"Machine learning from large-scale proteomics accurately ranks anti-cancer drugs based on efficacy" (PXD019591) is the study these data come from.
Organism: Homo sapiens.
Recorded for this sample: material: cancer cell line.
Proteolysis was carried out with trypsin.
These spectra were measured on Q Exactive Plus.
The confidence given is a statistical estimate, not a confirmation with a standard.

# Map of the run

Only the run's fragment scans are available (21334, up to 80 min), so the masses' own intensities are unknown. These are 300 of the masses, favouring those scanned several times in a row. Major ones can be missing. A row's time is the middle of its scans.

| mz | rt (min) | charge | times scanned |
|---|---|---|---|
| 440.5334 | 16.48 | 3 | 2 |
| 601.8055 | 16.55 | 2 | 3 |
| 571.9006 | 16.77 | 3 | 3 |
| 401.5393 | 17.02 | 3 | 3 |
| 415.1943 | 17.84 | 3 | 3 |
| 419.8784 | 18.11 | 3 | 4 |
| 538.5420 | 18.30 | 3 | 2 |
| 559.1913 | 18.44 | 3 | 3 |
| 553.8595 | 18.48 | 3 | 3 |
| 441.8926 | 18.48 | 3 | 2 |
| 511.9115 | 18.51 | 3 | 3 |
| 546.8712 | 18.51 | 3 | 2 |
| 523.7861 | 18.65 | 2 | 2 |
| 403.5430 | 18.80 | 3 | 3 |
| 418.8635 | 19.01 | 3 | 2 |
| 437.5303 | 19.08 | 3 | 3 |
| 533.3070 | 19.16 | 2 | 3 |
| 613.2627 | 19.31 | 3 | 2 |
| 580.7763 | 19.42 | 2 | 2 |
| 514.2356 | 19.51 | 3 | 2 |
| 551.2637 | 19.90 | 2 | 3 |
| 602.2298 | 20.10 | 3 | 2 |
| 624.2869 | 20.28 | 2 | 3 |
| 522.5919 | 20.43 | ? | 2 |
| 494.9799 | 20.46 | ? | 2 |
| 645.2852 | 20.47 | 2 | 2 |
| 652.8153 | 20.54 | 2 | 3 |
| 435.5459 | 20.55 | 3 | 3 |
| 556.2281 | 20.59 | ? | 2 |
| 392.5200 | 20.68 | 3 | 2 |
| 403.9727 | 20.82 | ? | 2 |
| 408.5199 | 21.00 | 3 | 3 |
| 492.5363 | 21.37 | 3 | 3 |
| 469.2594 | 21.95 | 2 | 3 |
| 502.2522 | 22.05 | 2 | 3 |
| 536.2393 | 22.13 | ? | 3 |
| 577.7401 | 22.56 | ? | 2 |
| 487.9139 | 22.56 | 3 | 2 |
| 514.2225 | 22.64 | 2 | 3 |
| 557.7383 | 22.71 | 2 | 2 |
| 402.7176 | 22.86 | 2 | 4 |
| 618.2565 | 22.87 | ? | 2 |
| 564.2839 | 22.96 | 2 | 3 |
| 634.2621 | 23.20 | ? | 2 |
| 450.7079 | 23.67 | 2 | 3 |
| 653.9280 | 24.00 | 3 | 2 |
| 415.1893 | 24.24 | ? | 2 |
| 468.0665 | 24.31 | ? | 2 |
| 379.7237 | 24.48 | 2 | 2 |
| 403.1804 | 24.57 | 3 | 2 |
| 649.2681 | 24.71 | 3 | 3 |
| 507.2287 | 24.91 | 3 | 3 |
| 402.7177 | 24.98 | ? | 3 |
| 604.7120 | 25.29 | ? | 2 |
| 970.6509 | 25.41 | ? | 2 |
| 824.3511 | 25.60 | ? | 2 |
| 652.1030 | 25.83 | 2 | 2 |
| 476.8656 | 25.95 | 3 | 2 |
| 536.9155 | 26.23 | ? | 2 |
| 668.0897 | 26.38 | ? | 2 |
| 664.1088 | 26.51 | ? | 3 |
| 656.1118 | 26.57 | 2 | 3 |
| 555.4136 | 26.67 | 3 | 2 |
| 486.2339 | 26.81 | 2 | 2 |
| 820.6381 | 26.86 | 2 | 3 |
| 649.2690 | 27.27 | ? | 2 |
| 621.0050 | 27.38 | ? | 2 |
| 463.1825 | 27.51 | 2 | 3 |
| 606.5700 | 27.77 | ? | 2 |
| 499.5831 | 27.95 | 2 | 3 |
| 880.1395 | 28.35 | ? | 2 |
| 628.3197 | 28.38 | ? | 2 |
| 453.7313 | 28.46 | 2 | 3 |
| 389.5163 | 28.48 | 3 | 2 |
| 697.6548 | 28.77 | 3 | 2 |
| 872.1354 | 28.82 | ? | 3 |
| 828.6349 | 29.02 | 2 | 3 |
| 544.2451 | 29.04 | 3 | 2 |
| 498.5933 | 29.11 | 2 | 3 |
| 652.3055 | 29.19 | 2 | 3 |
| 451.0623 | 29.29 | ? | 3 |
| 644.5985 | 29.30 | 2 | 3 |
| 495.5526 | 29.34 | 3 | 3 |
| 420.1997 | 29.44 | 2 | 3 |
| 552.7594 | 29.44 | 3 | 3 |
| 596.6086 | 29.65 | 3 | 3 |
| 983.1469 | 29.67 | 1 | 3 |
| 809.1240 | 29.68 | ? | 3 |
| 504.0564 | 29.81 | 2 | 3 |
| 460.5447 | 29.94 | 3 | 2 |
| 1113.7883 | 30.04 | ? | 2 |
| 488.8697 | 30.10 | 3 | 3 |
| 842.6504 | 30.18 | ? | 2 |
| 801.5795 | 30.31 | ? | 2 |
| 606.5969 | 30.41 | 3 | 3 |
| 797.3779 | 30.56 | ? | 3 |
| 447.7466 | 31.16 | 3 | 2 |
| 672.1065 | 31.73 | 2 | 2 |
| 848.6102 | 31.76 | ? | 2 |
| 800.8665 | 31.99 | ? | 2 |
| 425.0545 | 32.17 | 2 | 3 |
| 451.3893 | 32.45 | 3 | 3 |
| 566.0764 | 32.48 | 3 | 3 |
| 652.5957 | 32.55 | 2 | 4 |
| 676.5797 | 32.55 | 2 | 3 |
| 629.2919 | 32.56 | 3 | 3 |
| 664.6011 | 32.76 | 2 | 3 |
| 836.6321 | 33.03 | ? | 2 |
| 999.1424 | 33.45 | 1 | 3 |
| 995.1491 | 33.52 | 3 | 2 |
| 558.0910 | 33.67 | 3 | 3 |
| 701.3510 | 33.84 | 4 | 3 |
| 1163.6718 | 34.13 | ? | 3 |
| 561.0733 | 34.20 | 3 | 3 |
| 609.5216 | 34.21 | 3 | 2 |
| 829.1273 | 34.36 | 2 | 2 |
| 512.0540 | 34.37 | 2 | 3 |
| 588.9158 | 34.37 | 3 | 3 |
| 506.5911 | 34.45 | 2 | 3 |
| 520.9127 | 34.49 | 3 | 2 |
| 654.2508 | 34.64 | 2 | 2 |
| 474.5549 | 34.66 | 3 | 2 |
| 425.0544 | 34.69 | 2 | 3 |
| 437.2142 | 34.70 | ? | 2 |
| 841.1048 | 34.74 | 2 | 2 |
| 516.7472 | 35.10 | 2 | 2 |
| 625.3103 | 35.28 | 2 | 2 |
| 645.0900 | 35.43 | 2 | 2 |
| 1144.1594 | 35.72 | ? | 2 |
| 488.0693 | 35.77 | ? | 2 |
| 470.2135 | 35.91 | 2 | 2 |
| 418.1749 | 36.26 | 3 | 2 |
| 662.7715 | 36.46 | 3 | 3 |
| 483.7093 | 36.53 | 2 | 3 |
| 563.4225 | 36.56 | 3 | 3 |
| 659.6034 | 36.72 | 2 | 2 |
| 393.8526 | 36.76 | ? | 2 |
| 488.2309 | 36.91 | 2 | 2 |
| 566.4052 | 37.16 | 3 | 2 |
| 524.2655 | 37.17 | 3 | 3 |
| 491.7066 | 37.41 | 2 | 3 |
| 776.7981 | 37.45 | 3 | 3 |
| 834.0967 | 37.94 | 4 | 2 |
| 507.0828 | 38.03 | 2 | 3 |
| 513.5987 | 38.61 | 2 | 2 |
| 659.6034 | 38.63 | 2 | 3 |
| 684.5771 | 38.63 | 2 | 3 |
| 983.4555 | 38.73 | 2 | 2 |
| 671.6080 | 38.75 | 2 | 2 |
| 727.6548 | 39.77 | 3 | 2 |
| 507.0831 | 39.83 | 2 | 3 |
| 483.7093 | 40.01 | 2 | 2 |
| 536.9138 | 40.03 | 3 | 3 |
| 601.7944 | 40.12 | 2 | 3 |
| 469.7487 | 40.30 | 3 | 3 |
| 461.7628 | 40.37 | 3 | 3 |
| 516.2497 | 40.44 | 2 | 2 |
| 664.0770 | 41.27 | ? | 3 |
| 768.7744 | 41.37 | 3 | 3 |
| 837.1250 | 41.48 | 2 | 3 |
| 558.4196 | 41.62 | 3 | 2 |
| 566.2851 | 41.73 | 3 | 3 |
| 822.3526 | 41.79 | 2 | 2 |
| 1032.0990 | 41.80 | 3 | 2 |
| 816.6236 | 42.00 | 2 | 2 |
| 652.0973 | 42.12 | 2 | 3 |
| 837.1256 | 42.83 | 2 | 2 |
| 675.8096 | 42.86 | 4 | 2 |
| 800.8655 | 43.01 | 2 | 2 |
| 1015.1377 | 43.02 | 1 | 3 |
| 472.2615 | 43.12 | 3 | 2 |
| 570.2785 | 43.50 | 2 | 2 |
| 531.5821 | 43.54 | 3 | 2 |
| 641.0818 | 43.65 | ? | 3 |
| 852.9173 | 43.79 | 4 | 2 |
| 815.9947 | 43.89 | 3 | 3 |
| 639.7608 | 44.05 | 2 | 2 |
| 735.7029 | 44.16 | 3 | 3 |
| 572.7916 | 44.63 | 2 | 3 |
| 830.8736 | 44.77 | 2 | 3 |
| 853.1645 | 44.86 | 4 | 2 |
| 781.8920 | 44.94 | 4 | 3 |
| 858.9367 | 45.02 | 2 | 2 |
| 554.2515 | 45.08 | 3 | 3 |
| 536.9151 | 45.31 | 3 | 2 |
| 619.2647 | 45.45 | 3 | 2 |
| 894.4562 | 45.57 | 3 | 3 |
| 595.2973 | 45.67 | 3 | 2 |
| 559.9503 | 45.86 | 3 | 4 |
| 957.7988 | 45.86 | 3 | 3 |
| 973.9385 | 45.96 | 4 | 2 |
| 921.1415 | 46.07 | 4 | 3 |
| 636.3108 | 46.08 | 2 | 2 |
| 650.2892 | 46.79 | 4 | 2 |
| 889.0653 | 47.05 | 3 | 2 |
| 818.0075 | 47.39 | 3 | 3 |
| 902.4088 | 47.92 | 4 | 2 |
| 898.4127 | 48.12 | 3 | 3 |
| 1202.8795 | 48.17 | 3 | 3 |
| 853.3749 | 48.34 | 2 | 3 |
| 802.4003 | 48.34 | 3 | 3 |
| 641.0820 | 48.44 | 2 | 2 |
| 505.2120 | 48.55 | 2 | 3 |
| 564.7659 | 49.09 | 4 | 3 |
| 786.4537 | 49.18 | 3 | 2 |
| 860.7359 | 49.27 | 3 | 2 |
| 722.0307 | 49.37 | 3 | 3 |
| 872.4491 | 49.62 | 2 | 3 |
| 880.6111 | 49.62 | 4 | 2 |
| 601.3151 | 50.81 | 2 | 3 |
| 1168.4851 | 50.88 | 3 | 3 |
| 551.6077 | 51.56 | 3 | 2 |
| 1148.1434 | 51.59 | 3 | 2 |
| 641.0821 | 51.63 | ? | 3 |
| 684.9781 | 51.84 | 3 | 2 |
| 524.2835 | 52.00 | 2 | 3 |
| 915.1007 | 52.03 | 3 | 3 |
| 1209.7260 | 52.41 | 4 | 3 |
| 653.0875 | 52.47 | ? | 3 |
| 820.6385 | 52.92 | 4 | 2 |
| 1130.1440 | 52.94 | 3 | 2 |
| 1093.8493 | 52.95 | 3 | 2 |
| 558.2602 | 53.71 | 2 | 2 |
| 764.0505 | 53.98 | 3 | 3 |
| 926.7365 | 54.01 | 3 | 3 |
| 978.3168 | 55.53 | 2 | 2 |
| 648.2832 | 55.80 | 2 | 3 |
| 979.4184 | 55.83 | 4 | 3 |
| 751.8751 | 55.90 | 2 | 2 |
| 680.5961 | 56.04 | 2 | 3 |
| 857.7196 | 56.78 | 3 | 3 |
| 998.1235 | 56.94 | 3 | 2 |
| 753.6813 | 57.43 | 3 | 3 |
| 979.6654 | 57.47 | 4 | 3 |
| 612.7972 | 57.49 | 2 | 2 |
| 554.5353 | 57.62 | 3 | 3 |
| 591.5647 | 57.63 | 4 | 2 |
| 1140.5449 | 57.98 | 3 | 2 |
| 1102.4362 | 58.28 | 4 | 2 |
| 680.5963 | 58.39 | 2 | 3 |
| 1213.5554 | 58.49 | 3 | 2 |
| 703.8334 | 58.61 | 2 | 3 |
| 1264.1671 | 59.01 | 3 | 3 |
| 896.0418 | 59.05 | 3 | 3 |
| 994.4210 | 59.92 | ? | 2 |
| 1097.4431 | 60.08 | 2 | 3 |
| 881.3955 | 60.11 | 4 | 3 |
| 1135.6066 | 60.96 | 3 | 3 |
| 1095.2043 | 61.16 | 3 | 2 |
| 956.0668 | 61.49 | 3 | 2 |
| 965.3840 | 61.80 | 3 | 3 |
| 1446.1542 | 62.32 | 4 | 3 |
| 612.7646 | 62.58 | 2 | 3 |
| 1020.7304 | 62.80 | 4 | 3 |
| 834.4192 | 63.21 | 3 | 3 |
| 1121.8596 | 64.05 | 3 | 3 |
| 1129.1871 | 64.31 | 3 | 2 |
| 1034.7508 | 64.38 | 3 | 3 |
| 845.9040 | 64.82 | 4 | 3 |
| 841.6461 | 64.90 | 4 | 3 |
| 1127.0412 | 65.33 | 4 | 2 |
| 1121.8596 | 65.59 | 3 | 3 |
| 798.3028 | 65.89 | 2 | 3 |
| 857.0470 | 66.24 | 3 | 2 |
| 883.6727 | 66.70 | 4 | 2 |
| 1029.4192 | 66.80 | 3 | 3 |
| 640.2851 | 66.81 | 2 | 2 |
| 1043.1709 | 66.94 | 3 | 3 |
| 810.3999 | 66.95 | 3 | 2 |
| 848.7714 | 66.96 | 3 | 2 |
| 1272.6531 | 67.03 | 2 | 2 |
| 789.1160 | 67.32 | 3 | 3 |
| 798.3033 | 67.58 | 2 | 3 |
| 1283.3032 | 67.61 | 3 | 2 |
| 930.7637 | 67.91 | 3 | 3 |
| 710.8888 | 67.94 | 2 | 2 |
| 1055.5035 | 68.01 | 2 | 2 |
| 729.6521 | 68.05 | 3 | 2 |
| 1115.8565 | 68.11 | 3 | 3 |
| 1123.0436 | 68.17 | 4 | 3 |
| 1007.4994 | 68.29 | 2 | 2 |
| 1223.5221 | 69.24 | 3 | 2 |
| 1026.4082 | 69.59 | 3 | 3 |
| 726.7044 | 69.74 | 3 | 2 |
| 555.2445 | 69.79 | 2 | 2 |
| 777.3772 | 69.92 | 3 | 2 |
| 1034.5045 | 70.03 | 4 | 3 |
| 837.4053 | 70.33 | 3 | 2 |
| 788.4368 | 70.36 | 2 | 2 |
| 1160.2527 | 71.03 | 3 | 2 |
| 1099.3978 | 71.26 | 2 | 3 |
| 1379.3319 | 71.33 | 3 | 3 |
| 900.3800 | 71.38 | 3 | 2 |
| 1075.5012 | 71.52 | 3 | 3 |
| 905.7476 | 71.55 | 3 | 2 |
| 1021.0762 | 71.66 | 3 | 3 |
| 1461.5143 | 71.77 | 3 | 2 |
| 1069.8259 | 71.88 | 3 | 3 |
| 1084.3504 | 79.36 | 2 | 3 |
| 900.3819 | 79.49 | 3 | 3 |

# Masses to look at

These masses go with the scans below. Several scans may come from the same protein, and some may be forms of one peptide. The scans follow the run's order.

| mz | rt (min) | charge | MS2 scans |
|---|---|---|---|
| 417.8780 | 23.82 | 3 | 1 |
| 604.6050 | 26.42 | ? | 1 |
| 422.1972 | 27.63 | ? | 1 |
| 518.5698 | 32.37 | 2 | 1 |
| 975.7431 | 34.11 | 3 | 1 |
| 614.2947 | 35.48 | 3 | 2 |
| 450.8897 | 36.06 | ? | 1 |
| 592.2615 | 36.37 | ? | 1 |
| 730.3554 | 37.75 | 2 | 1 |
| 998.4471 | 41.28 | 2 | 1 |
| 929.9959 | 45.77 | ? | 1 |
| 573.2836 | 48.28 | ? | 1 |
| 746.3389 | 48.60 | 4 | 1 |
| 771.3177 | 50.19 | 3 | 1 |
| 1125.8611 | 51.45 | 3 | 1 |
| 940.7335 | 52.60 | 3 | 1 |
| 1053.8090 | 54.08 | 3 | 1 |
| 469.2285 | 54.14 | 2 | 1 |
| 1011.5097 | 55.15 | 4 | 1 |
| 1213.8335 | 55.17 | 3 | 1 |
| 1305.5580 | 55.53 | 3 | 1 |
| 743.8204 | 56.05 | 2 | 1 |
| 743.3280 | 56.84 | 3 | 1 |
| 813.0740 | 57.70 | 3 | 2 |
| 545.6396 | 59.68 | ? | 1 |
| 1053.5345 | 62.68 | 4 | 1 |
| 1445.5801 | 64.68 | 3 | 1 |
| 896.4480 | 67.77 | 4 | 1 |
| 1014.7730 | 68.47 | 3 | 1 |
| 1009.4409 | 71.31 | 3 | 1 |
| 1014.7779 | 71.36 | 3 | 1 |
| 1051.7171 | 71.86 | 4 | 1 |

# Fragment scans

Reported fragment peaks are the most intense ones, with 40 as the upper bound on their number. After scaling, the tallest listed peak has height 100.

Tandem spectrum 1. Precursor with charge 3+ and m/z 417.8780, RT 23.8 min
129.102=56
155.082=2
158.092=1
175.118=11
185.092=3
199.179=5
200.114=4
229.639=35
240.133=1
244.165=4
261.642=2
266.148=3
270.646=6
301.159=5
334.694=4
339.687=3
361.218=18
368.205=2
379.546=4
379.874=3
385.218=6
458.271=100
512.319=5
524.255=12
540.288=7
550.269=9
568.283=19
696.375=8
Peak identities: no assignments
Peptide: unknown

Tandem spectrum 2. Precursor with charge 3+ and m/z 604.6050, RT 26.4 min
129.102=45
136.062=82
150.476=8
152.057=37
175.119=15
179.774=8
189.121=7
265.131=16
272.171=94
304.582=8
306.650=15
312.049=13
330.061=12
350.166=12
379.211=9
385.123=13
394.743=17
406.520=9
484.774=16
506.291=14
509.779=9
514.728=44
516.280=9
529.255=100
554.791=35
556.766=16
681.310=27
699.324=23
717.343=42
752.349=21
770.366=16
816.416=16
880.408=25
Peak identities:
- 529.255: y4
- 272.171: y2
- 717.343: b6
- 699.324: b6-18
- 816.416: b7
- 770.366: y7-98
- 265.131: y4(2+)
- 175.119: y1
- 306.650: y5-98(2+)
- 350.166: b6-18(2+)
Peptide: KTTEEQVQAST(+79.97)PC(+57.02)PR
ID confidence: 85%
Close rivals: KTTEEQVQAS(+79.97)TPC(+57.02)PR (confidence 10%)
The peaks do not settle the modification site.

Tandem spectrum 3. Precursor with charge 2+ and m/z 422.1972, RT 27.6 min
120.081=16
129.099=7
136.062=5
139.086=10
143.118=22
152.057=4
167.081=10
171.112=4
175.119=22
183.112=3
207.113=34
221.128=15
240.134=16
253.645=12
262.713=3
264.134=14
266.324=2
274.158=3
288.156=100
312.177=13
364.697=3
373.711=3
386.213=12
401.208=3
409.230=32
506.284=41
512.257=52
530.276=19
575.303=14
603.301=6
Peak identities:
- 288.156: y5-98(2+)
- 506.284: y4
- 409.230: y3
- 175.119: y1
- 143.118: a2
- 240.134: b3-98
- 575.303: y5-98
- 312.177: y2
- 253.645: y4(2+)
- 171.112: b2
Peptide: GIS(+79.97)PPHR
ID confidence: 99%

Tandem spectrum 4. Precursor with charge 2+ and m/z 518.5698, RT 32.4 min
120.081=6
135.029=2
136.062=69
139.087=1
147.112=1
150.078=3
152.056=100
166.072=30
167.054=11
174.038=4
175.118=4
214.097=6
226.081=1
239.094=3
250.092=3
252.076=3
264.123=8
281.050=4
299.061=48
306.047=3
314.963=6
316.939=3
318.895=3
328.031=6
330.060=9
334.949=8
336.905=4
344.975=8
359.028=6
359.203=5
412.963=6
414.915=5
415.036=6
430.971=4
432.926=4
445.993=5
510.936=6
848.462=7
Peak identities: no assignments
Peptide: no reliable match

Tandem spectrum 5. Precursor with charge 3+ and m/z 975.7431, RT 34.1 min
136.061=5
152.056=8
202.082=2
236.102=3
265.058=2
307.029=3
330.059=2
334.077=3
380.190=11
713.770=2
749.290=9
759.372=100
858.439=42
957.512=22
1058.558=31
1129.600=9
Peak identities:
- 759.372: y7
- 858.439: y8
- 1058.558: y10
- 957.512: y9
- 380.190: y7(2+)
- 749.290: b15-98(2+)
- 1129.600: y11
- 334.077: b3-98
- 713.770: b14-98(2+)
- 265.058: b2
- 202.082: SN internal
Peptide: S(+79.97)PS(+79.97)PGPNHTSNSSNASNATVVPQNSSAR
ID confidence: 60%
Close rivals: S(+79.97)PSPGPNHTSNS(+79.97)SNASNATVVPQNSSAR (confidence 5%); S(+79.97)PSPGPNHTS(+79.97)NSSNASNATVVPQNSSAR (confidence 5%); S(+79.97)PSPGPNHTSNSS(+79.97)NASNATVVPQNSSAR (confidence 5%); anything else (confidence 25%)
The peaks do not settle the modification site.

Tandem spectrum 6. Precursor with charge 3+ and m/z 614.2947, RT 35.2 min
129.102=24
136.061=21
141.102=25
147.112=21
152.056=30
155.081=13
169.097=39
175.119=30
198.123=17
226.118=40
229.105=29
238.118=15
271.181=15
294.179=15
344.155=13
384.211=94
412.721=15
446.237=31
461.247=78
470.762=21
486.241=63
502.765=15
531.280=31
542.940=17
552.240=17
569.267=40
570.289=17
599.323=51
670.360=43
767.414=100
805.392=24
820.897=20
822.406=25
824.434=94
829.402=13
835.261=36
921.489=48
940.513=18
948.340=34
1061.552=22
Peak identities:
- 767.414: y7
- 824.434: y8
- 384.211: y7(2+)
- 461.247: y9(2+)
- 486.241: y4
- 599.323: y5
- 921.489: y9
- 670.360: y6
- 569.267: b5
- 226.118: b2
- 169.097: PA internal
- 531.280: y11-98(2+)
- 175.119: y1
- 141.102: PA-28 internal
- 822.406: b8-98
- 1061.552: y11-98
- 552.240: b5-17
- 198.123: a2
- 412.721: y8(2+)
- 502.765: y10-98(2+)
- 155.081: PG internal
- 344.155: TQN internal
Peptide: PQTQNLGT(+79.97)PGPALSHSR
ID confidence: 99%

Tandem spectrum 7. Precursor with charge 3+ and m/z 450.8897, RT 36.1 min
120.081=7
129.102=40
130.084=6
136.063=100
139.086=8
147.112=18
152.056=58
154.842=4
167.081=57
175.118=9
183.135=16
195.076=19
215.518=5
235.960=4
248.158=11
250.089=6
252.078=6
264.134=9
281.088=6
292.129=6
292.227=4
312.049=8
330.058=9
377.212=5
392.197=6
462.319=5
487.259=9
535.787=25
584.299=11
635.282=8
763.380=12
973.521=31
Peak identities:
- 129.102: y1-18
- 973.521: y8
- 535.787: y9(2+)
- 147.112: y1
- 763.380: y6
- 248.158: y2
- 487.259: y8(2+)
- 635.282: y5
- 130.084: y1-17
- 281.088: b2
- 377.212: b4-98
Peptide: IS(+79.97)PPIKEEETK
ID confidence: 99%

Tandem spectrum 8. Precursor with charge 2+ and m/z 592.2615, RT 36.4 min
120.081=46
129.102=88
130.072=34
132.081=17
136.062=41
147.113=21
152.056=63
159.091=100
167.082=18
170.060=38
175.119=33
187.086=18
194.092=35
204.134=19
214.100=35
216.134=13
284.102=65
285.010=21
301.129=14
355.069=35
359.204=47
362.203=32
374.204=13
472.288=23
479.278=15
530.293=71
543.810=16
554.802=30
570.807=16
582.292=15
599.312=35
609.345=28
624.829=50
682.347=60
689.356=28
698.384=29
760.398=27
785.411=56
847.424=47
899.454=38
Peak identities:
- 159.091: immonium W
- 129.102: y1-18
- 530.293: y6
- 284.102: b2-17
- 785.411: y9-98
- 899.454: y10-98
- 599.312: y7-98
- 362.203: y4
- 698.384: y8-98
- 147.113: y1
- 204.134: y2
- 301.129: b2
Peptide: WNSVS(+79.97)PASAGK
ID confidence: 99%

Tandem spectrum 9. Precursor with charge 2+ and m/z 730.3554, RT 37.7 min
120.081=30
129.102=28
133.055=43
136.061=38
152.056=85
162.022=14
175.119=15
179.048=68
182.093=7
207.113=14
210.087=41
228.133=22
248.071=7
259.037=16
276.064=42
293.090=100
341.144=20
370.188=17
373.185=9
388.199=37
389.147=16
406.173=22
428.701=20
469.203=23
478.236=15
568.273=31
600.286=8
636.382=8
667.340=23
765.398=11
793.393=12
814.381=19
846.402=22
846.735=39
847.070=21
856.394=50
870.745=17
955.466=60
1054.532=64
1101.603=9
Peak identities:
- 293.090: y2
- 179.048: y1
- 1054.532: b9
- 955.466: b8
- 856.394: b7
- 276.064: y2-17
- 388.199: b3
- 568.273: PDQQV internal
- 667.340: PDQQVV internal
- 469.203: QPDQ internal
- 406.173: y3
- 228.133: QV internal
- 428.701: b7(2+)
- 341.144: QPD internal
- 370.188: b3-18
- 389.147: y3-17
- 478.236: b8(2+)
Peptide: KMQPDQQVVINC(+57.02)
ID confidence: 99%

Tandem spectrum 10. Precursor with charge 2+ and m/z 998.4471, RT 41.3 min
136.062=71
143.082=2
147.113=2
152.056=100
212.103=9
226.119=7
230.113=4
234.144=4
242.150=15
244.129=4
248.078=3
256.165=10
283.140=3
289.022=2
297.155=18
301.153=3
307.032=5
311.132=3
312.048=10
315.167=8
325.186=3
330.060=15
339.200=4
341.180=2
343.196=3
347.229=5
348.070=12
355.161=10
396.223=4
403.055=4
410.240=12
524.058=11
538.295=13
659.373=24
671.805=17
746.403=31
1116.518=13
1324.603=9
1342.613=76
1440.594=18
Peak identities:
- 1342.613: y13-98
- 746.403: y7
- 659.373: y6
- 1440.594: y13
- 671.805: y13-98(2+)
- 1116.518: y11-98
- 538.295: b6-18
- 256.165: b3
- 347.229: y3
- 234.144: y2
- 283.140: QTA-18 internal
- 325.186: LQT-18 internal
- 343.196: LQT internal
- 301.153: QTA internal
- 147.113: y1
- 143.082: b2
Peptide: AALQTAPES(+79.97)ADDSPSQLSK
ID confidence: 85%
Close rivals: AALQTAPESADDS(+79.97)PSQLSK (confidence 10%)
The peaks do not settle the modification site.

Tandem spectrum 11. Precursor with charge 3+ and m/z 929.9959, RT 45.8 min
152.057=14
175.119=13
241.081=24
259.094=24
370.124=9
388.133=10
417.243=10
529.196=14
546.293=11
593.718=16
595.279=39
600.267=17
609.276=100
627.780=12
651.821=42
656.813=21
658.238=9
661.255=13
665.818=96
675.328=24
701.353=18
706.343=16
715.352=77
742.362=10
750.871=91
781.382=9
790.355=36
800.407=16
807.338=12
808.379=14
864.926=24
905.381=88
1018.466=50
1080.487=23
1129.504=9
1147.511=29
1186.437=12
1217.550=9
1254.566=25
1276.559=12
Peak identities:
- 241.081: b2-18
- 259.094: b2
- 529.196: y8(2+)
- 175.119: y1
- 388.133: b3
- 370.124: b3-18
Peptide: EEEEEEEGSIMNGST(+79.97)AEDEEQT(+79.97)R
ID confidence: 25%
Close rivals: EEEEEEEGSIMNGS(+79.97)TAEDEEQT(+79.97)R (confidence 20%); EEEEEEEGS(+79.97)IMNGSTAEDEEQT(+79.97)R (confidence 5%); anything else (confidence 50%)
The peaks do not settle the modification site.

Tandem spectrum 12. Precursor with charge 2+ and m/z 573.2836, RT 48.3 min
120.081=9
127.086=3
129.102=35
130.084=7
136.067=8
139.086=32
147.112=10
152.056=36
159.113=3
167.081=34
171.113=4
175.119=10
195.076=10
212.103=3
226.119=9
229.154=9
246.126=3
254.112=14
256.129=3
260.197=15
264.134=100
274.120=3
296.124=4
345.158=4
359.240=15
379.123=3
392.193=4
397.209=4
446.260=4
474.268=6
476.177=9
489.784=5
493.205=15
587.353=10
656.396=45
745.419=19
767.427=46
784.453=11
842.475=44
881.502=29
Peak identities:
- 264.134: b3-98
- 767.427: y7-17
- 656.396: y6
- 129.102: y1-18
- 167.081: b2-98
- 881.502: y8
- 260.197: y2
- 784.453: y7
- 147.112: y1
- 226.119: PQ internal
- 130.084: y1-17
- 489.784: y9(2+)
- 397.209: PLGE internal
- 446.260: y4
- 392.193: b4-98
- 171.113: LG internal
Peptide: S(+79.97)PPQPLGELK
ID confidence: 99%

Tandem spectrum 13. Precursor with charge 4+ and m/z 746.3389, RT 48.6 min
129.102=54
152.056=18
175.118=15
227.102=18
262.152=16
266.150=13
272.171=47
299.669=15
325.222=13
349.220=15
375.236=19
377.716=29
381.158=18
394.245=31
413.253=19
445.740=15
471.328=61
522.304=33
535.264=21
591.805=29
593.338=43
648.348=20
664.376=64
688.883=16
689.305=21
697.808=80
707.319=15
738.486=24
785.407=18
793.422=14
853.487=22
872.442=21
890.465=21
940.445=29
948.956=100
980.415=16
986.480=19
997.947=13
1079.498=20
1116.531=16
Peak identities:
- 664.376: y6
- 593.338: y5
- 522.304: y4
- 940.445: b17-98(2+)
- 890.465: y8
- 375.236: y3
- 262.152: y2
- 980.415: b17-18(2+)
- 445.740: y8(2+)
- 175.118: y1
- 793.422: y7
- 997.947: b18-98(2+)
Peptide: KEKPELS(+79.97)EPS(+79.97)HLNGPSSDPEAAFLSR
ID confidence: 25%
Close rivals: KEKPELS(+79.97)EPSHLNGPS(+79.97)SDPEAAFLSR (confidence 15%); KEKPELSEPS(+79.97)HLNGPS(+79.97)SDPEAAFLSR (confidence 15%); KEKPELSEPSHLNGPS(+79.97)S(+79.97)DPEAAFLSR (confidence 10%); anything else (confidence 35%)
The peaks do not settle the modification site.

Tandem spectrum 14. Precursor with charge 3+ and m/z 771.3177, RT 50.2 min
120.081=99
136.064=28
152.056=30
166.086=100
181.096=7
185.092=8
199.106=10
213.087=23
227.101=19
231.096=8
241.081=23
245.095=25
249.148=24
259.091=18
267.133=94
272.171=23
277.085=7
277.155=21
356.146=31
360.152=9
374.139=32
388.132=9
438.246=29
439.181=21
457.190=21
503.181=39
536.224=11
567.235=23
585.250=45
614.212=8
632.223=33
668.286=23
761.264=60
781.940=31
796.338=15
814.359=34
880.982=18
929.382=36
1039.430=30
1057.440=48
Peak identities:
- 166.086: y1
- 120.081: immonium F
- 267.133: y2
- 761.264: PM(+15.99)EEEE internal
- 1057.440: b9
- 585.250: b5
- 503.181: PM(+15.99)EE internal
- 929.382: b8
- 814.359: b7
- 632.223: PM(+15.99)EEE internal
- 374.139: PM(+15.99)E internal
- 356.146: b3
- 1039.430: b9-18
- 245.095: PM(+15.99) internal
- 241.081: EE-18 internal
- 668.286: b6-18
- 213.087: ET-18 internal
- 567.235: b5-18
- 439.181: b4-18
- 457.190: b4
- 227.101: b2
- 259.091: EE internal
- 796.338: b7-18
- 199.106: a2
- 388.132: EEE internal
- 231.096: ET internal
- 277.085: M(+15.99)E internal
Peptide: PEETQTQDQPM(+15.99)EEEEVETF
ID confidence: 99%

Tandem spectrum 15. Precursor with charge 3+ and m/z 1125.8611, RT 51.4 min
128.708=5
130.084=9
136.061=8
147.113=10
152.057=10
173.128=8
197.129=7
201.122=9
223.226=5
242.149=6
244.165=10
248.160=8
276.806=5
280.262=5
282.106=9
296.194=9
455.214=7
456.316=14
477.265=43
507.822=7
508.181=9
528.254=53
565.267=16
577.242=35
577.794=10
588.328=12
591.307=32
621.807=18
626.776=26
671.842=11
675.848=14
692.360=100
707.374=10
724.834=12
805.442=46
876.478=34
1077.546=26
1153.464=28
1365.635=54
Peak identities:
- 692.360: y6
- 1365.635: b12
- 528.254: b10-98(2+)
- 805.442: y7
- 477.265: y4
- 577.242: b10(2+)
- 876.478: y8
- 591.307: y5
- 1153.464: b10
- 626.776: b11(2+)
- 724.834: b13-18(2+)
- 147.113: y1
- 577.794: b11-98(2+)
- 508.181: b4
- 282.106: b3-98
- 130.084: y1-17
- 201.122: SL internal
- 248.160: y2
- 173.128: SL-28 internal
- 242.149: LQ internal
Peptide: S(+79.97)PDKTESSLQVITVTSEQC(+57.02)NTNALTNTQTK
ID confidence: 65%
Close rivals: SPDKTESS(+79.97)LQVITVTSEQC(+57.02)NTNALTNTQTK (confidence 10%); SPDKTES(+79.97)SLQVITVTSEQC(+57.02)NTNALTNTQTK (confidence 10%); SPDKT(+79.97)ESSLQVITVTSEQC(+57.02)NTNALTNTQTK (confidence 5%)
The peaks do not settle the modification site.

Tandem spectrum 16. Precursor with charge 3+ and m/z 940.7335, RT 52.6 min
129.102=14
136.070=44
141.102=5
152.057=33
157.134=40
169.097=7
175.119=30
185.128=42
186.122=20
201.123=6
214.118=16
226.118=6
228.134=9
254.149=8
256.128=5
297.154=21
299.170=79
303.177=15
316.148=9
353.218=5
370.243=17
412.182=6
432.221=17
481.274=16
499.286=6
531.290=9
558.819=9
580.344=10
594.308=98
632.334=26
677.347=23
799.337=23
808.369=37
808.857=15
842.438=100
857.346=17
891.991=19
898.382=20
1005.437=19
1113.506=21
Peak identities:
- 594.308: y5
- 299.170: b3
- 185.128: b2
- 157.134: a2
- 175.119: y1
- 677.347: y6-98
- 186.122: NV-28 internal
- 857.346: y14(2+)
- 481.274: b5-18
- 214.118: NV internal
- 580.344: b6-18
- 316.148: TVD internal
- 228.134: LN internal
- 169.097: PA internal
- 226.118: PQ internal
- 499.286: b5
- 201.123: VT internal
- 141.102: PA-28 internal
Peptide: ALNVTVDVQS(+79.97)PAC(+57.02)TSYQMT(+79.97)PQGHR
ID confidence: 80%
Close rivals: anything else (confidence 20%)

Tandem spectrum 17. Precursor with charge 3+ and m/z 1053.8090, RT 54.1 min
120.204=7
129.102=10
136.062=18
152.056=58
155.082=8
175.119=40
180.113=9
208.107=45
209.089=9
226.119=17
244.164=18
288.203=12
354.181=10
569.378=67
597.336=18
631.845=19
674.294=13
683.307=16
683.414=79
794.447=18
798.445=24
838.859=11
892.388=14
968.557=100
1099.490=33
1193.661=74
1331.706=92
Peak identities:
- 968.557: y9
- 683.414: y6
- 1193.661: y11
- 569.378: y5
- 208.107: b2-18
- 175.119: y1
- 798.445: y7
- 631.845: y12-98(2+)
- 597.336: y11(2+)
- 226.119: b2
- 288.203: y2
- 209.089: b2-17
- 155.082: PG internal
Peptide: QPPGTQQSHSS(+79.97)PGEITSS(+79.97)PQGLDNPALLR
ID confidence: 40%
Close rivals: QPPGTQQSHS(+79.97)SPGEITSS(+79.97)PQGLDNPALLR (confidence 10%); QPPGTQQS(+79.97)HSSPGEITSS(+79.97)PQGLDNPALLR (confidence 10%); QPPGTQQSHSSPGEITS(+79.97)S(+79.97)PQGLDNPALLR (confidence 5%); anything else (confidence 35%)
The peaks do not settle the modification site.

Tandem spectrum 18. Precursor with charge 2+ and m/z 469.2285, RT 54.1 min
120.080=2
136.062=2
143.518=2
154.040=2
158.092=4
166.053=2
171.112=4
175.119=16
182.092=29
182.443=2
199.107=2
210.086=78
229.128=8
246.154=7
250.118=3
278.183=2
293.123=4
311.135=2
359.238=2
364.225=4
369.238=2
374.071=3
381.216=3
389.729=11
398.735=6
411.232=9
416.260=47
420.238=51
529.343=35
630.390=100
Peak identities:
- 420.238: prec-98(2+)
- 416.260: y4
- 175.119: y1
- 229.128: y2-17
- 246.154: y2
- 158.092: y1-17
- 359.238: y3
Peptide: PKDT(+79.97)GIAR
ID confidence: 98%

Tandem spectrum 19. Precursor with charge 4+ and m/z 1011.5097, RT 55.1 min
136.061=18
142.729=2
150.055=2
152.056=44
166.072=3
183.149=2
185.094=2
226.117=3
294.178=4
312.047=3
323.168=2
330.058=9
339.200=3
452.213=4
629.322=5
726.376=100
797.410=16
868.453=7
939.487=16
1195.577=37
Peak identities:
- 726.376: y6
- 939.487: y9
- 797.410: y7
- 868.453: y8
- 629.322: y5
- 452.213: PPQE internal
- 226.117: QP internal
- 339.200: IQP internal
- 323.168: PQP internal
Peptide: S(+79.97)PHPAIQPLQAPQPAVHVQGQEPLTASMLAAAPPQEQK
ID confidence: 40%
Close rivals: SPHPAIQPLQAPQPAVHVQGQEPLTAS(+79.97)MLAAAPPQEQK (confidence 15%); SPHPAIQPLQAPQPAVHVQGQEPLT(+79.97)ASMLAAAPPQEQK (confidence 5%); anything else (confidence 40%)
The peaks do not settle the modification site.

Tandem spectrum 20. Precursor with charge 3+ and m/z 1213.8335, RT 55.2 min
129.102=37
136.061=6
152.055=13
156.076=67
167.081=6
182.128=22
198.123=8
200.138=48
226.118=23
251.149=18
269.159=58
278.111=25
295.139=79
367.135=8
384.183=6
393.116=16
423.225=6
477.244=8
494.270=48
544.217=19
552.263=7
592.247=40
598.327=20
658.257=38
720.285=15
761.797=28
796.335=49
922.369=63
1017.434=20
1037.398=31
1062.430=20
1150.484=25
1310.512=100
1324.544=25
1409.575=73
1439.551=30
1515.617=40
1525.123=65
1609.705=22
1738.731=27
Peak identities:
- 1310.512: y10
- 1409.575: y11
- 156.076: y1
- 922.369: y7
- 269.159: y2
- 200.138: b2
- 494.270: b5-98
- 592.247: b5
- 1515.617: y25-18(2+)
- 658.257: y5
- 1037.398: y8
- 278.111: YN internal
- 1150.484: y9
- 226.118: PQ internal
- 182.128: b2-18
- 1017.434: b18-98(2+)
- 1062.430: y17(2+)
- 544.217: y4
- 251.149: y2-18
- 393.116: S(+79.97)PQ internal
- 367.135: b3
- 198.123: PQ-28 internal
- 552.263: PPVEE internal
- 384.183: y3
Peptide: AKS(+79.97)PQPPVEEEDEHFDDTVVC(+57.02)LDTYNC(+57.02)DLH
ID confidence: 99%

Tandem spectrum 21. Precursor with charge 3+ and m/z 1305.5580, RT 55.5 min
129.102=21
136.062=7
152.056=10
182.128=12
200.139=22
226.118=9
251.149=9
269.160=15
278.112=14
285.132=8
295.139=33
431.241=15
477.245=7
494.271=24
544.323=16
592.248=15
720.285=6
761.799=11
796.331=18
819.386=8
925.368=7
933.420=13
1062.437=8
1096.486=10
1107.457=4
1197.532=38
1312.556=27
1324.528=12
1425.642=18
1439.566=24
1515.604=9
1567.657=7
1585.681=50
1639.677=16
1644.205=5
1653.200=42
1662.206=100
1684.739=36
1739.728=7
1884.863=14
Relative to scan 20, the neutral mass is about 275.17 Da heavier. Recurring here: that scan's b2 and b5. Shifted by that mass: that scan's y1 to 431.241 (y3 here), y2 to 544.323 (y4 here), y4 to 819.386 (y6 here), y5 to 933.420 (y7 here), y7 to 1197.532 (y9 here).
Peak identities:
- 1662.206: y27(2+)
- 1585.681: y12
- 1653.200: y27-18(2+)
- 1197.532: y9
- 1684.739: y13
- 1312.556: y10
- 494.271: b5-98
- 200.139: b2
- 129.102: y1-18
- 1425.642: y11
- 544.323: y4
- 269.160: b3-98
- 431.241: y3
- 592.248: b5
- 278.112: YN internal
- 1884.863: y15
- 933.420: y7
- 182.128: b2-18
- 1096.486: y8
- 251.149: LH internal
- 1515.604: y24(2+)
- 226.118: PQ internal
- 819.386: y6
- 285.132: HF internal
- 1567.657: y12-18
- 1107.457: b19-17(2+)
Peptide: AKS(+79.97)PQPPVEEEDEHFDDTVVC(+57.02)LDTYNC(+57.02)DLHFK
ID confidence: 90%

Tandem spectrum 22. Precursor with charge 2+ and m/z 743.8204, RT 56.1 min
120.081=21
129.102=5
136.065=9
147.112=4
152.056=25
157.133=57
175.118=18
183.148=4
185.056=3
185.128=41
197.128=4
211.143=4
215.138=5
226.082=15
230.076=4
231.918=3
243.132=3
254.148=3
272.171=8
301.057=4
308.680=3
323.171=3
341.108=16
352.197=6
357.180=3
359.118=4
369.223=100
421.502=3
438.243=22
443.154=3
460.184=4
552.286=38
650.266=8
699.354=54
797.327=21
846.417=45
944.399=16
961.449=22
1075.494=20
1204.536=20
Peak identities:
- 369.223: y3
- 157.133: a2
- 699.354: y6-98
- 846.417: y7-98
- 185.128: b2
- 552.286: y5-98
- 961.449: y8-98
- 438.243: y4-98
- 120.081: immonium F
- 797.327: y6
- 1204.536: y10-98
- 1075.494: y9-98
- 175.118: y1
- 944.399: y7
- 341.108: END-18 internal
- 272.171: y2
- 650.266: y5
- 352.197: y3-17
- 215.138: LE-28 internal
- 230.076: ND internal
- 359.118: END internal
- 243.132: LE internal
Peptide: ALENDFFNS(+79.97)PPR
ID confidence: 99%

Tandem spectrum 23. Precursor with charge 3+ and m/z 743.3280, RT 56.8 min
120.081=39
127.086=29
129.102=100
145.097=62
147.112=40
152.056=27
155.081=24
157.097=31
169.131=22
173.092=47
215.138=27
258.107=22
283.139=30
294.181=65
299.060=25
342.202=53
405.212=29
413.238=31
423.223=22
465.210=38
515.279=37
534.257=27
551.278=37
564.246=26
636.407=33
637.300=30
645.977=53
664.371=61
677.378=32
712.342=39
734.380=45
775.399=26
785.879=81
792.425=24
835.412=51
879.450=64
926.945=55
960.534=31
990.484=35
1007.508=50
Peak identities: no assignments
Peptide: unknown

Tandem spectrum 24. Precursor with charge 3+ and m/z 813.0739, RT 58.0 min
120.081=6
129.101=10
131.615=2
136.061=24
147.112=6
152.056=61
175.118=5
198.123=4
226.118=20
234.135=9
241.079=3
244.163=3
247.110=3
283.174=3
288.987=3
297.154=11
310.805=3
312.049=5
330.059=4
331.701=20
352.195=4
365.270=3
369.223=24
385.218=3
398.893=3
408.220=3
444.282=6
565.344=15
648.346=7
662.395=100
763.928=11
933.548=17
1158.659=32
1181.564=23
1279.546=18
Peak identities:
- 662.395: y6
- 1158.659: y11
- 369.223: y3
- 1181.564: b11-98
- 226.118: PQ internal
- 331.701: y6(2+)
- 1279.546: b11
- 933.548: y9
- 565.344: y5
- 297.154: APQ internal
- 648.346: b6-98
- 120.081: immonium F
- 175.118: y1
- 352.195: y3-17
- 198.123: PQ-28 internal
- 385.218: b3
- 283.174: y5(2+)
Peptide: VERPPS(+79.97)PFSMAPQASLPPVPPR
ID confidence: 75%
Close rivals: VERPPSPFS(+79.97)MAPQASLPPVPPR (confidence 15%)
The peaks do not settle the modification site.

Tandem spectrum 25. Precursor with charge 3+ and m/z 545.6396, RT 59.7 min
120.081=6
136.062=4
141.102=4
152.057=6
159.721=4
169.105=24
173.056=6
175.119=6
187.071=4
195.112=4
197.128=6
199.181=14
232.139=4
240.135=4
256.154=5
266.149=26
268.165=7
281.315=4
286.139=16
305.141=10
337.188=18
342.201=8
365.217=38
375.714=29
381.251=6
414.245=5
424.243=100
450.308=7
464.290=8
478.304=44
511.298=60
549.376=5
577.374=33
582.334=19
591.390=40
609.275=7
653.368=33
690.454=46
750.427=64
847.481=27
Peak identities:
- 424.243: y9-98(2+)
- 750.427: y8-98
- 511.298: y5-98
- 690.454: b7
- 478.304: PPAVI internal
- 365.217: b4
- 577.374: b6
- 653.368: y7-98
- 375.714: y8-98(2+)
- 847.481: y9-98
- 266.149: PPA internal
- 582.334: y6-98
- 337.188: PPAA internal
- 305.141: y5(2+)
- 464.290: b5
- 268.165: PAV internal
- 609.275: y5
- 381.251: PAVI internal
- 175.119: y1
- 197.128: b2
- 549.376: a6
- 414.245: y4-98
- 256.154: y5-98(2+)
- 195.112: PP internal
- 240.135: PAA internal
- 232.139: y2
Peptide: VPPAVIIPPAAPLS(+79.97)GR
ID confidence: 99%

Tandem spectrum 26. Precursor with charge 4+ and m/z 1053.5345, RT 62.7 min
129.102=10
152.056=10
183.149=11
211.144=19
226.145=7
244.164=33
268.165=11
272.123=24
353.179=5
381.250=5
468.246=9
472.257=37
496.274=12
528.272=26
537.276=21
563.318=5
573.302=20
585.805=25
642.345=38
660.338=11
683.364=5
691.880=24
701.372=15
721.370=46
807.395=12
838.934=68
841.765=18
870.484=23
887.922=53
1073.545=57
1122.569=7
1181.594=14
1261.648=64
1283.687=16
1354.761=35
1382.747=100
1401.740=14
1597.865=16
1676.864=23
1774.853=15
Peak identities:
- 272.123: b3
- 841.765: y23(3+)
- 1597.865: y14
- 701.372: y12(2+)
- 1401.740: y12
- 129.102: y1-18
- 468.246: b5-18
Peptide: DGVLTLANNVT(+79.97)PAKDVPPLSETEATPVPIKDMEIAQTQK
ID confidence: 30%
Close rivals: DGVLTLANNVTPAKDVPPLSETEAT(+79.97)PVPIKDMEIAQTQK (confidence 10%); DGVLT(+79.97)LANNVTPAKDVPPLSETEATPVPIKDMEIAQTQK (confidence 10%); anything else (confidence 50%)
The peaks do not settle the modification site.

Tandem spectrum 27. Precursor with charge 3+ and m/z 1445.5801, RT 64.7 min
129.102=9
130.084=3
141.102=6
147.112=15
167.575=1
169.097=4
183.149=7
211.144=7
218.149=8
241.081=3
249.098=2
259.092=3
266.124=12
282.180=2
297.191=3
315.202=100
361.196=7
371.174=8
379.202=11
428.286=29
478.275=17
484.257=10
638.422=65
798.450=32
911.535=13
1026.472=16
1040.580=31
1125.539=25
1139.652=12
Peak identities:
- 315.202: y3
- 638.422: y6
- 798.450: y7
- 1040.580: y9
- 428.286: y4
- 1125.539: b10
- 478.275: b4
- 1026.472: b9
- 147.112: y1
- 911.535: y8
- 1139.652: y10
- 266.124: b2
- 484.257: LC(+57.02)PI internal
- 129.102: y1-18
- 371.174: LC(+57.02)P internal
- 218.149: y2
- 183.149: PI-28 internal
- 361.196: b3-18
- 211.144: PI internal
- 141.102: PA-28 internal
- 169.097: PA internal
- 259.092: EE internal
- 241.081: EE-18 internal
- 130.084: y1-17
- 297.191: y3-18
- 282.180: LPA internal
- 249.098: b2-17
Peptide: HQIVTMSNDVSEEES(+79.97)EEEEEDS(+79.97)DEEEVELC(+57.02)PILPAK
ID confidence: 35%
Close rivals: HQIVTMSNDVS(+79.97)EEESEEEEEDS(+79.97)DEEEVELC(+57.02)PILPAK (confidence 25%); HQIVTMSNDVS(+79.97)EEES(+79.97)EEEEEDSDEEEVELC(+57.02)PILPAK (confidence 25%); anything else (confidence 15%)
The peaks do not settle the modification site.

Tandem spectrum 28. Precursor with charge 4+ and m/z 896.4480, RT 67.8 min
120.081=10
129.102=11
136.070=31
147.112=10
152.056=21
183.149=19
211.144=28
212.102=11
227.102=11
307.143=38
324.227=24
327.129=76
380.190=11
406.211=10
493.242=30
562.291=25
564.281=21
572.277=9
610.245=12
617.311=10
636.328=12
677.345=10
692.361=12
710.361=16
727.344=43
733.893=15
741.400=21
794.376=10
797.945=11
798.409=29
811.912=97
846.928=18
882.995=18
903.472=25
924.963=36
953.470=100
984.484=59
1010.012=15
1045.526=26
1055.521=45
Peak identities:
- 327.129: PND internal
- 984.484: y9
- 1055.521: y10
- 727.344: y6
- 307.143: y2
- 493.242: y4
- 903.472: b16(2+)
- 324.227: LPL internal
- 564.281: y5
- 741.400: b14-98(2+)
- 846.928: b15(2+)
- 882.995: b17-98(2+)
- 710.361: b6
- 636.328: b12-98(2+)
- 797.945: b15-98(2+)
- 380.190: PGPQ internal
- 129.102: y1-18
- 406.211: y3
- 147.112: y1
Peptide: KMHLAEPGPQS(+79.97)LPLLLGPEPNDLASGLYASVC(+57.02)K
ID confidence: 90%

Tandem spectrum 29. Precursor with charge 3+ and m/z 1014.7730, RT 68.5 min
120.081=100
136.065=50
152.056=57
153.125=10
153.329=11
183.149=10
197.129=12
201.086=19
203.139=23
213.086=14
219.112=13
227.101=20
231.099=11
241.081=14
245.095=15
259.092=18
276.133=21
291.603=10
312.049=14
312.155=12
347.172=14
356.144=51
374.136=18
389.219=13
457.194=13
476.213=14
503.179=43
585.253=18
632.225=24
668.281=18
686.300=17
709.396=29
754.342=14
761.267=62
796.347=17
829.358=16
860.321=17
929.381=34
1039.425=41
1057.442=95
Against scan 14, this peptide measures about 730.37 Da heavier. The peaks in common include that scan's b2, b3, b4, b5, b8 and b9.
Peak identities:
- 120.081: immonium F
- 1057.442: b9
- 761.267: PM(+15.99)EEEE internal
- 356.144: b3
- 503.179: PM(+15.99)EE internal
- 1039.425: b9-18
- 929.381: b8
- 632.225: PM(+15.99)EEE internal
- 203.139: y2
- 276.133: FQ internal
- 227.101: b2
- 201.086: AE internal
- 585.253: b5
- 668.281: b6-18
- 259.092: EE internal
- 374.136: PM(+15.99)E internal
- 796.347: b7-18
- 686.300: b6
- 245.095: PM(+15.99) internal
- 213.086: ET-18 internal
- 476.213: FQAE internal
- 347.172: AFQ internal
- 241.081: EE-18 internal
- 219.112: FA internal
- 457.194: b4
- 231.099: ET internal
Peptide: PEETQTQDQPM(+15.99)EEEEVETFAFQAEIA
ID confidence: 90%

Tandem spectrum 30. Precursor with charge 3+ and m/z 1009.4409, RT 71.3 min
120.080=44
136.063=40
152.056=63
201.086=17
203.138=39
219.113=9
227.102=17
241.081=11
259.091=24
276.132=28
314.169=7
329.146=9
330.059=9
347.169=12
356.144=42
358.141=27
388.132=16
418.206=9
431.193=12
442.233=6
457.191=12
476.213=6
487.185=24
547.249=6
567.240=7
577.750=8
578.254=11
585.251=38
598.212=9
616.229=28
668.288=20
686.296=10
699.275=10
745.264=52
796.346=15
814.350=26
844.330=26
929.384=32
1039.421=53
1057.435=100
Relative to scan 29, the neutral mass is about 16.00 Da lighter. Recurring here: scan 29's b2, b3, b4, b5, b6, b8, b9 and y2.
Peak identities:
- 1057.435: b9
- 1039.421: b9-18
- 745.264: PMEEEE internal
- 120.080: immonium F
- 356.144: b3
- 203.138: y2
- 585.251: b5
- 929.384: b8
- 276.132: FQ internal
- 616.229: PMEEE internal
- 358.141: PME internal
- 814.350: b7
- 487.185: PMEE internal
- 259.091: EE internal
- 668.288: b6-18
- 227.102: b2
- 201.086: AE internal
- 388.132: EEE internal
- 796.346: b7-18
- 457.191: b4
- 347.169: AFQ internal
- 241.081: EE-18 internal
- 686.296: b6
- 219.113: FA internal
- 418.206: AFQA internal
- 329.146: QAE internal
- 314.169: y3-18
- 567.240: b5-18
- 476.213: FQAE internal
Peptide: PEETQTQDQPMEEEEVETFAFQAEIA
ID confidence: 90%

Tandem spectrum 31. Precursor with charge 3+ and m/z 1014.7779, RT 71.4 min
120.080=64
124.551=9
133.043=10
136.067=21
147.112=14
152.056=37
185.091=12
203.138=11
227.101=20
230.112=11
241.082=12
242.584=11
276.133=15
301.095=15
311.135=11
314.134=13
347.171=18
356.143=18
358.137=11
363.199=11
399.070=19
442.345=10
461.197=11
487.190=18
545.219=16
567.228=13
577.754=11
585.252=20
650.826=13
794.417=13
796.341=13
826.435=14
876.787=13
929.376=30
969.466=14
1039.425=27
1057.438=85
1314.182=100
The same precursor as scan 29, but 3 min later. Recurring here: scan 29's b2, b3, b5, b8, b9 and y2.
Peak identities:
- 1057.438: b9
- 120.080: immonium F
- 929.376: b8
- 1039.425: b9-18
- 227.101: b2
- 585.252: b5
- 347.171: AFQ internal
- 356.143: b3
- 796.341: b7-18
- 203.138: y2
Peptide: PEETQTQDQPM(+15.99)EEEEVETFAFQAEIA
ID confidence: 60%
Close rivals: anything else (confidence 40%)

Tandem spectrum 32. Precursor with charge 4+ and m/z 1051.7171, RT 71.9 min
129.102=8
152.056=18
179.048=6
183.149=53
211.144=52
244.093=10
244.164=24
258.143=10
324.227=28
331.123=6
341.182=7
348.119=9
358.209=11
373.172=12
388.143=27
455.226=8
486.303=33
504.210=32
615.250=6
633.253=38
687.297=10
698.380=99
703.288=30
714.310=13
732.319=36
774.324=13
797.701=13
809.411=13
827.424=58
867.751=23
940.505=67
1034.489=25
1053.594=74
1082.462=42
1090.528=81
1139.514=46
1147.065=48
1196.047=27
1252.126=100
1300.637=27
Peak identities:
- 698.380: y6
- 1053.594: y9
- 940.505: y8
- 827.424: y7
- 183.149: PI-28 internal
- 211.144: PI internal
- 1139.514: y19-98(2+)
- 633.253: b6
- 732.319: b7
- 486.303: y4
- 504.210: b5
- 324.227: PII internal
- 1196.047: y20-98(2+)
- 388.143: GSQD internal
- 244.164: y2
- 714.310: b7-18
- 809.411: y7-18
- 373.172: DTGV internal
- 358.209: y3
- 244.093: QD internal
- 258.143: TGV internal
- 348.119: b3
- 129.102: y1-18
- 455.226: PDKN internal
- 341.182: y3-17
- 331.123: SQD internal
Peptide: MDTGVEVSDIGSQDAPIILS(+79.97)DS(+79.97)EEEEMIILEPDKNPK
ID confidence: 90%

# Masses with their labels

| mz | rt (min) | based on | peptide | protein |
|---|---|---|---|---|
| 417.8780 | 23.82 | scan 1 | unknown | - |
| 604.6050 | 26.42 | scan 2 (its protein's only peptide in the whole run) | KTTEEQVQAST(+79.97)PC(+57.02)PR (site uncertain) | BOP1 (rests on one peptide) |
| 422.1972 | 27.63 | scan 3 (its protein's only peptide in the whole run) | GIS(+79.97)PPHR | PML (or a close relative) (rests on one peptide) |
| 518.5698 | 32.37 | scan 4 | unknown | - |
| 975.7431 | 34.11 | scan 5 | S(+79.97)PS(+79.97)PGPNHTSNSSNASNATVVPQNSSAR (uncertain) | WAC, if the peptide is right |
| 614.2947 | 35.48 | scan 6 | PQTQNLGT(+79.97)PGPALSHSR | SORBS3 |
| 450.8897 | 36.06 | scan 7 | IS(+79.97)PPIKEEETK | ZC3H14 |
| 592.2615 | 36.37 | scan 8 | WNSVS(+79.97)PASAGK | MTDH |
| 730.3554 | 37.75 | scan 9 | KMQPDQQVVINC(+57.02) | VASP |
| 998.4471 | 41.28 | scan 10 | AALQTAPES(+79.97)ADDSPSQLSK (site uncertain) | FOXO3 |
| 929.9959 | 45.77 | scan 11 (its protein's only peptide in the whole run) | EEEEEEEGSIMNGST(+79.97)AEDEEQT(+79.97)R (only a guess) | NEXN, if the peptide is right (rests on one peptide) |
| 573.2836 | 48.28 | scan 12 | S(+79.97)PPQPLGELK | MISP3 |
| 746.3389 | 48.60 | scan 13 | KEKPELS(+79.97)EPS(+79.97)HLNGPSSDPEAAFLSR (only a guess) | WNK1, if the peptide is right |
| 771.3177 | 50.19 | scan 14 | PEETQTQDQPM(+15.99)EEEEVETF | HSP90AA1 (or a close relative) |
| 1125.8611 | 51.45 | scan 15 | S(+79.97)PDKTESSLQVITVTSEQC(+57.02)NTNALTNTQTK (site uncertain) | ZNF292 |
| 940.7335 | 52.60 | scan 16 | ALNVTVDVQS(+79.97)PAC(+57.02)TSYQMT(+79.97)PQGHR (uncertain) | INCENP, if the peptide is right |
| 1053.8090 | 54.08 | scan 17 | QPPGTQQSHSS(+79.97)PGEITSS(+79.97)PQGLDNPALLR (only a guess) | DDI2, if the peptide is right |
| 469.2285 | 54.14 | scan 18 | PKDT(+79.97)GIAR | SNRPB (or a close relative) |
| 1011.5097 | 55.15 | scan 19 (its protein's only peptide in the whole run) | S(+79.97)PHPAIQPLQAPQPAVHVQGQEPLTASMLAAAPPQEQK (only a guess) | PABPC4, if the peptide is right (rests on one peptide) |
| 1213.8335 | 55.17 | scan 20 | AKS(+79.97)PQPPVEEEDEHFDDTVVC(+57.02)LDTYNC(+57.02)DLH | HNRNPU |
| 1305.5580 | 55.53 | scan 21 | AKS(+79.97)PQPPVEEEDEHFDDTVVC(+57.02)LDTYNC(+57.02)DLHFK | HNRNPU |
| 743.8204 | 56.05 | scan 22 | ALENDFFNS(+79.97)PPR | RRN3 (or a close relative) |
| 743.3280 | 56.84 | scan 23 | unknown | - |
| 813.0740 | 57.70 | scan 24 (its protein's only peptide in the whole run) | VERPPS(+79.97)PFSMAPQASLPPVPPR (site uncertain) | CBL (rests on one peptide) |
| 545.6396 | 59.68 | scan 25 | VPPAVIIPPAAPLS(+79.97)GR | WNK1 |
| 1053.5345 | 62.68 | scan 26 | DGVLTLANNVT(+79.97)PAKDVPPLSETEATPVPIKDMEIAQTQK (only a guess) | MAP4, if the peptide is right |
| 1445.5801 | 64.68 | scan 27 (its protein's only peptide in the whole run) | HQIVTMSNDVSEEES(+79.97)EEEEEDS(+79.97)DEEEVELC(+57.02)PILPAK (site uncertain) | NPM3 (rests on one peptide) |
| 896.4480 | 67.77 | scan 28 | KMHLAEPGPQS(+79.97)LPLLLGPEPNDLASGLYASVC(+57.02)K | DOK3 |
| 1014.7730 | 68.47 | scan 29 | PEETQTQDQPM(+15.99)EEEEVETFAFQAEIA | HSP90AA1 (or a close relative) |
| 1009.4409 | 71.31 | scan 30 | PEETQTQDQPMEEEEVETFAFQAEIA | HSP90AA1 (or a close relative) |
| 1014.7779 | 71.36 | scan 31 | PEETQTQDQPM(+15.99)EEEEVETFAFQAEIA (uncertain) | HSP90AA1 (or a close relative), if the peptide is right |
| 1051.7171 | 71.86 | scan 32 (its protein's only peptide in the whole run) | MDTGVEVSDIGSQDAPIILS(+79.97)DS(+79.97)EEEEMIILEPDKNPK | EXOSC9 (rests on one peptide) |

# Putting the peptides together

- Scans 14, 29 and 30: 2 peptides of Heat shock protein HSP 90-alpha (HSP90AA1, P07900). These scans cover residues 2-27 of its 732 residues. Each could also come from a close relative. Scan 31 may belong here too.
- Scans 20 and 21: 2 peptides of Heterogeneous nuclear ribonucleoprotein U (HNRNPU, Q00839). These scans cover residues 269-300 of its 825 residues.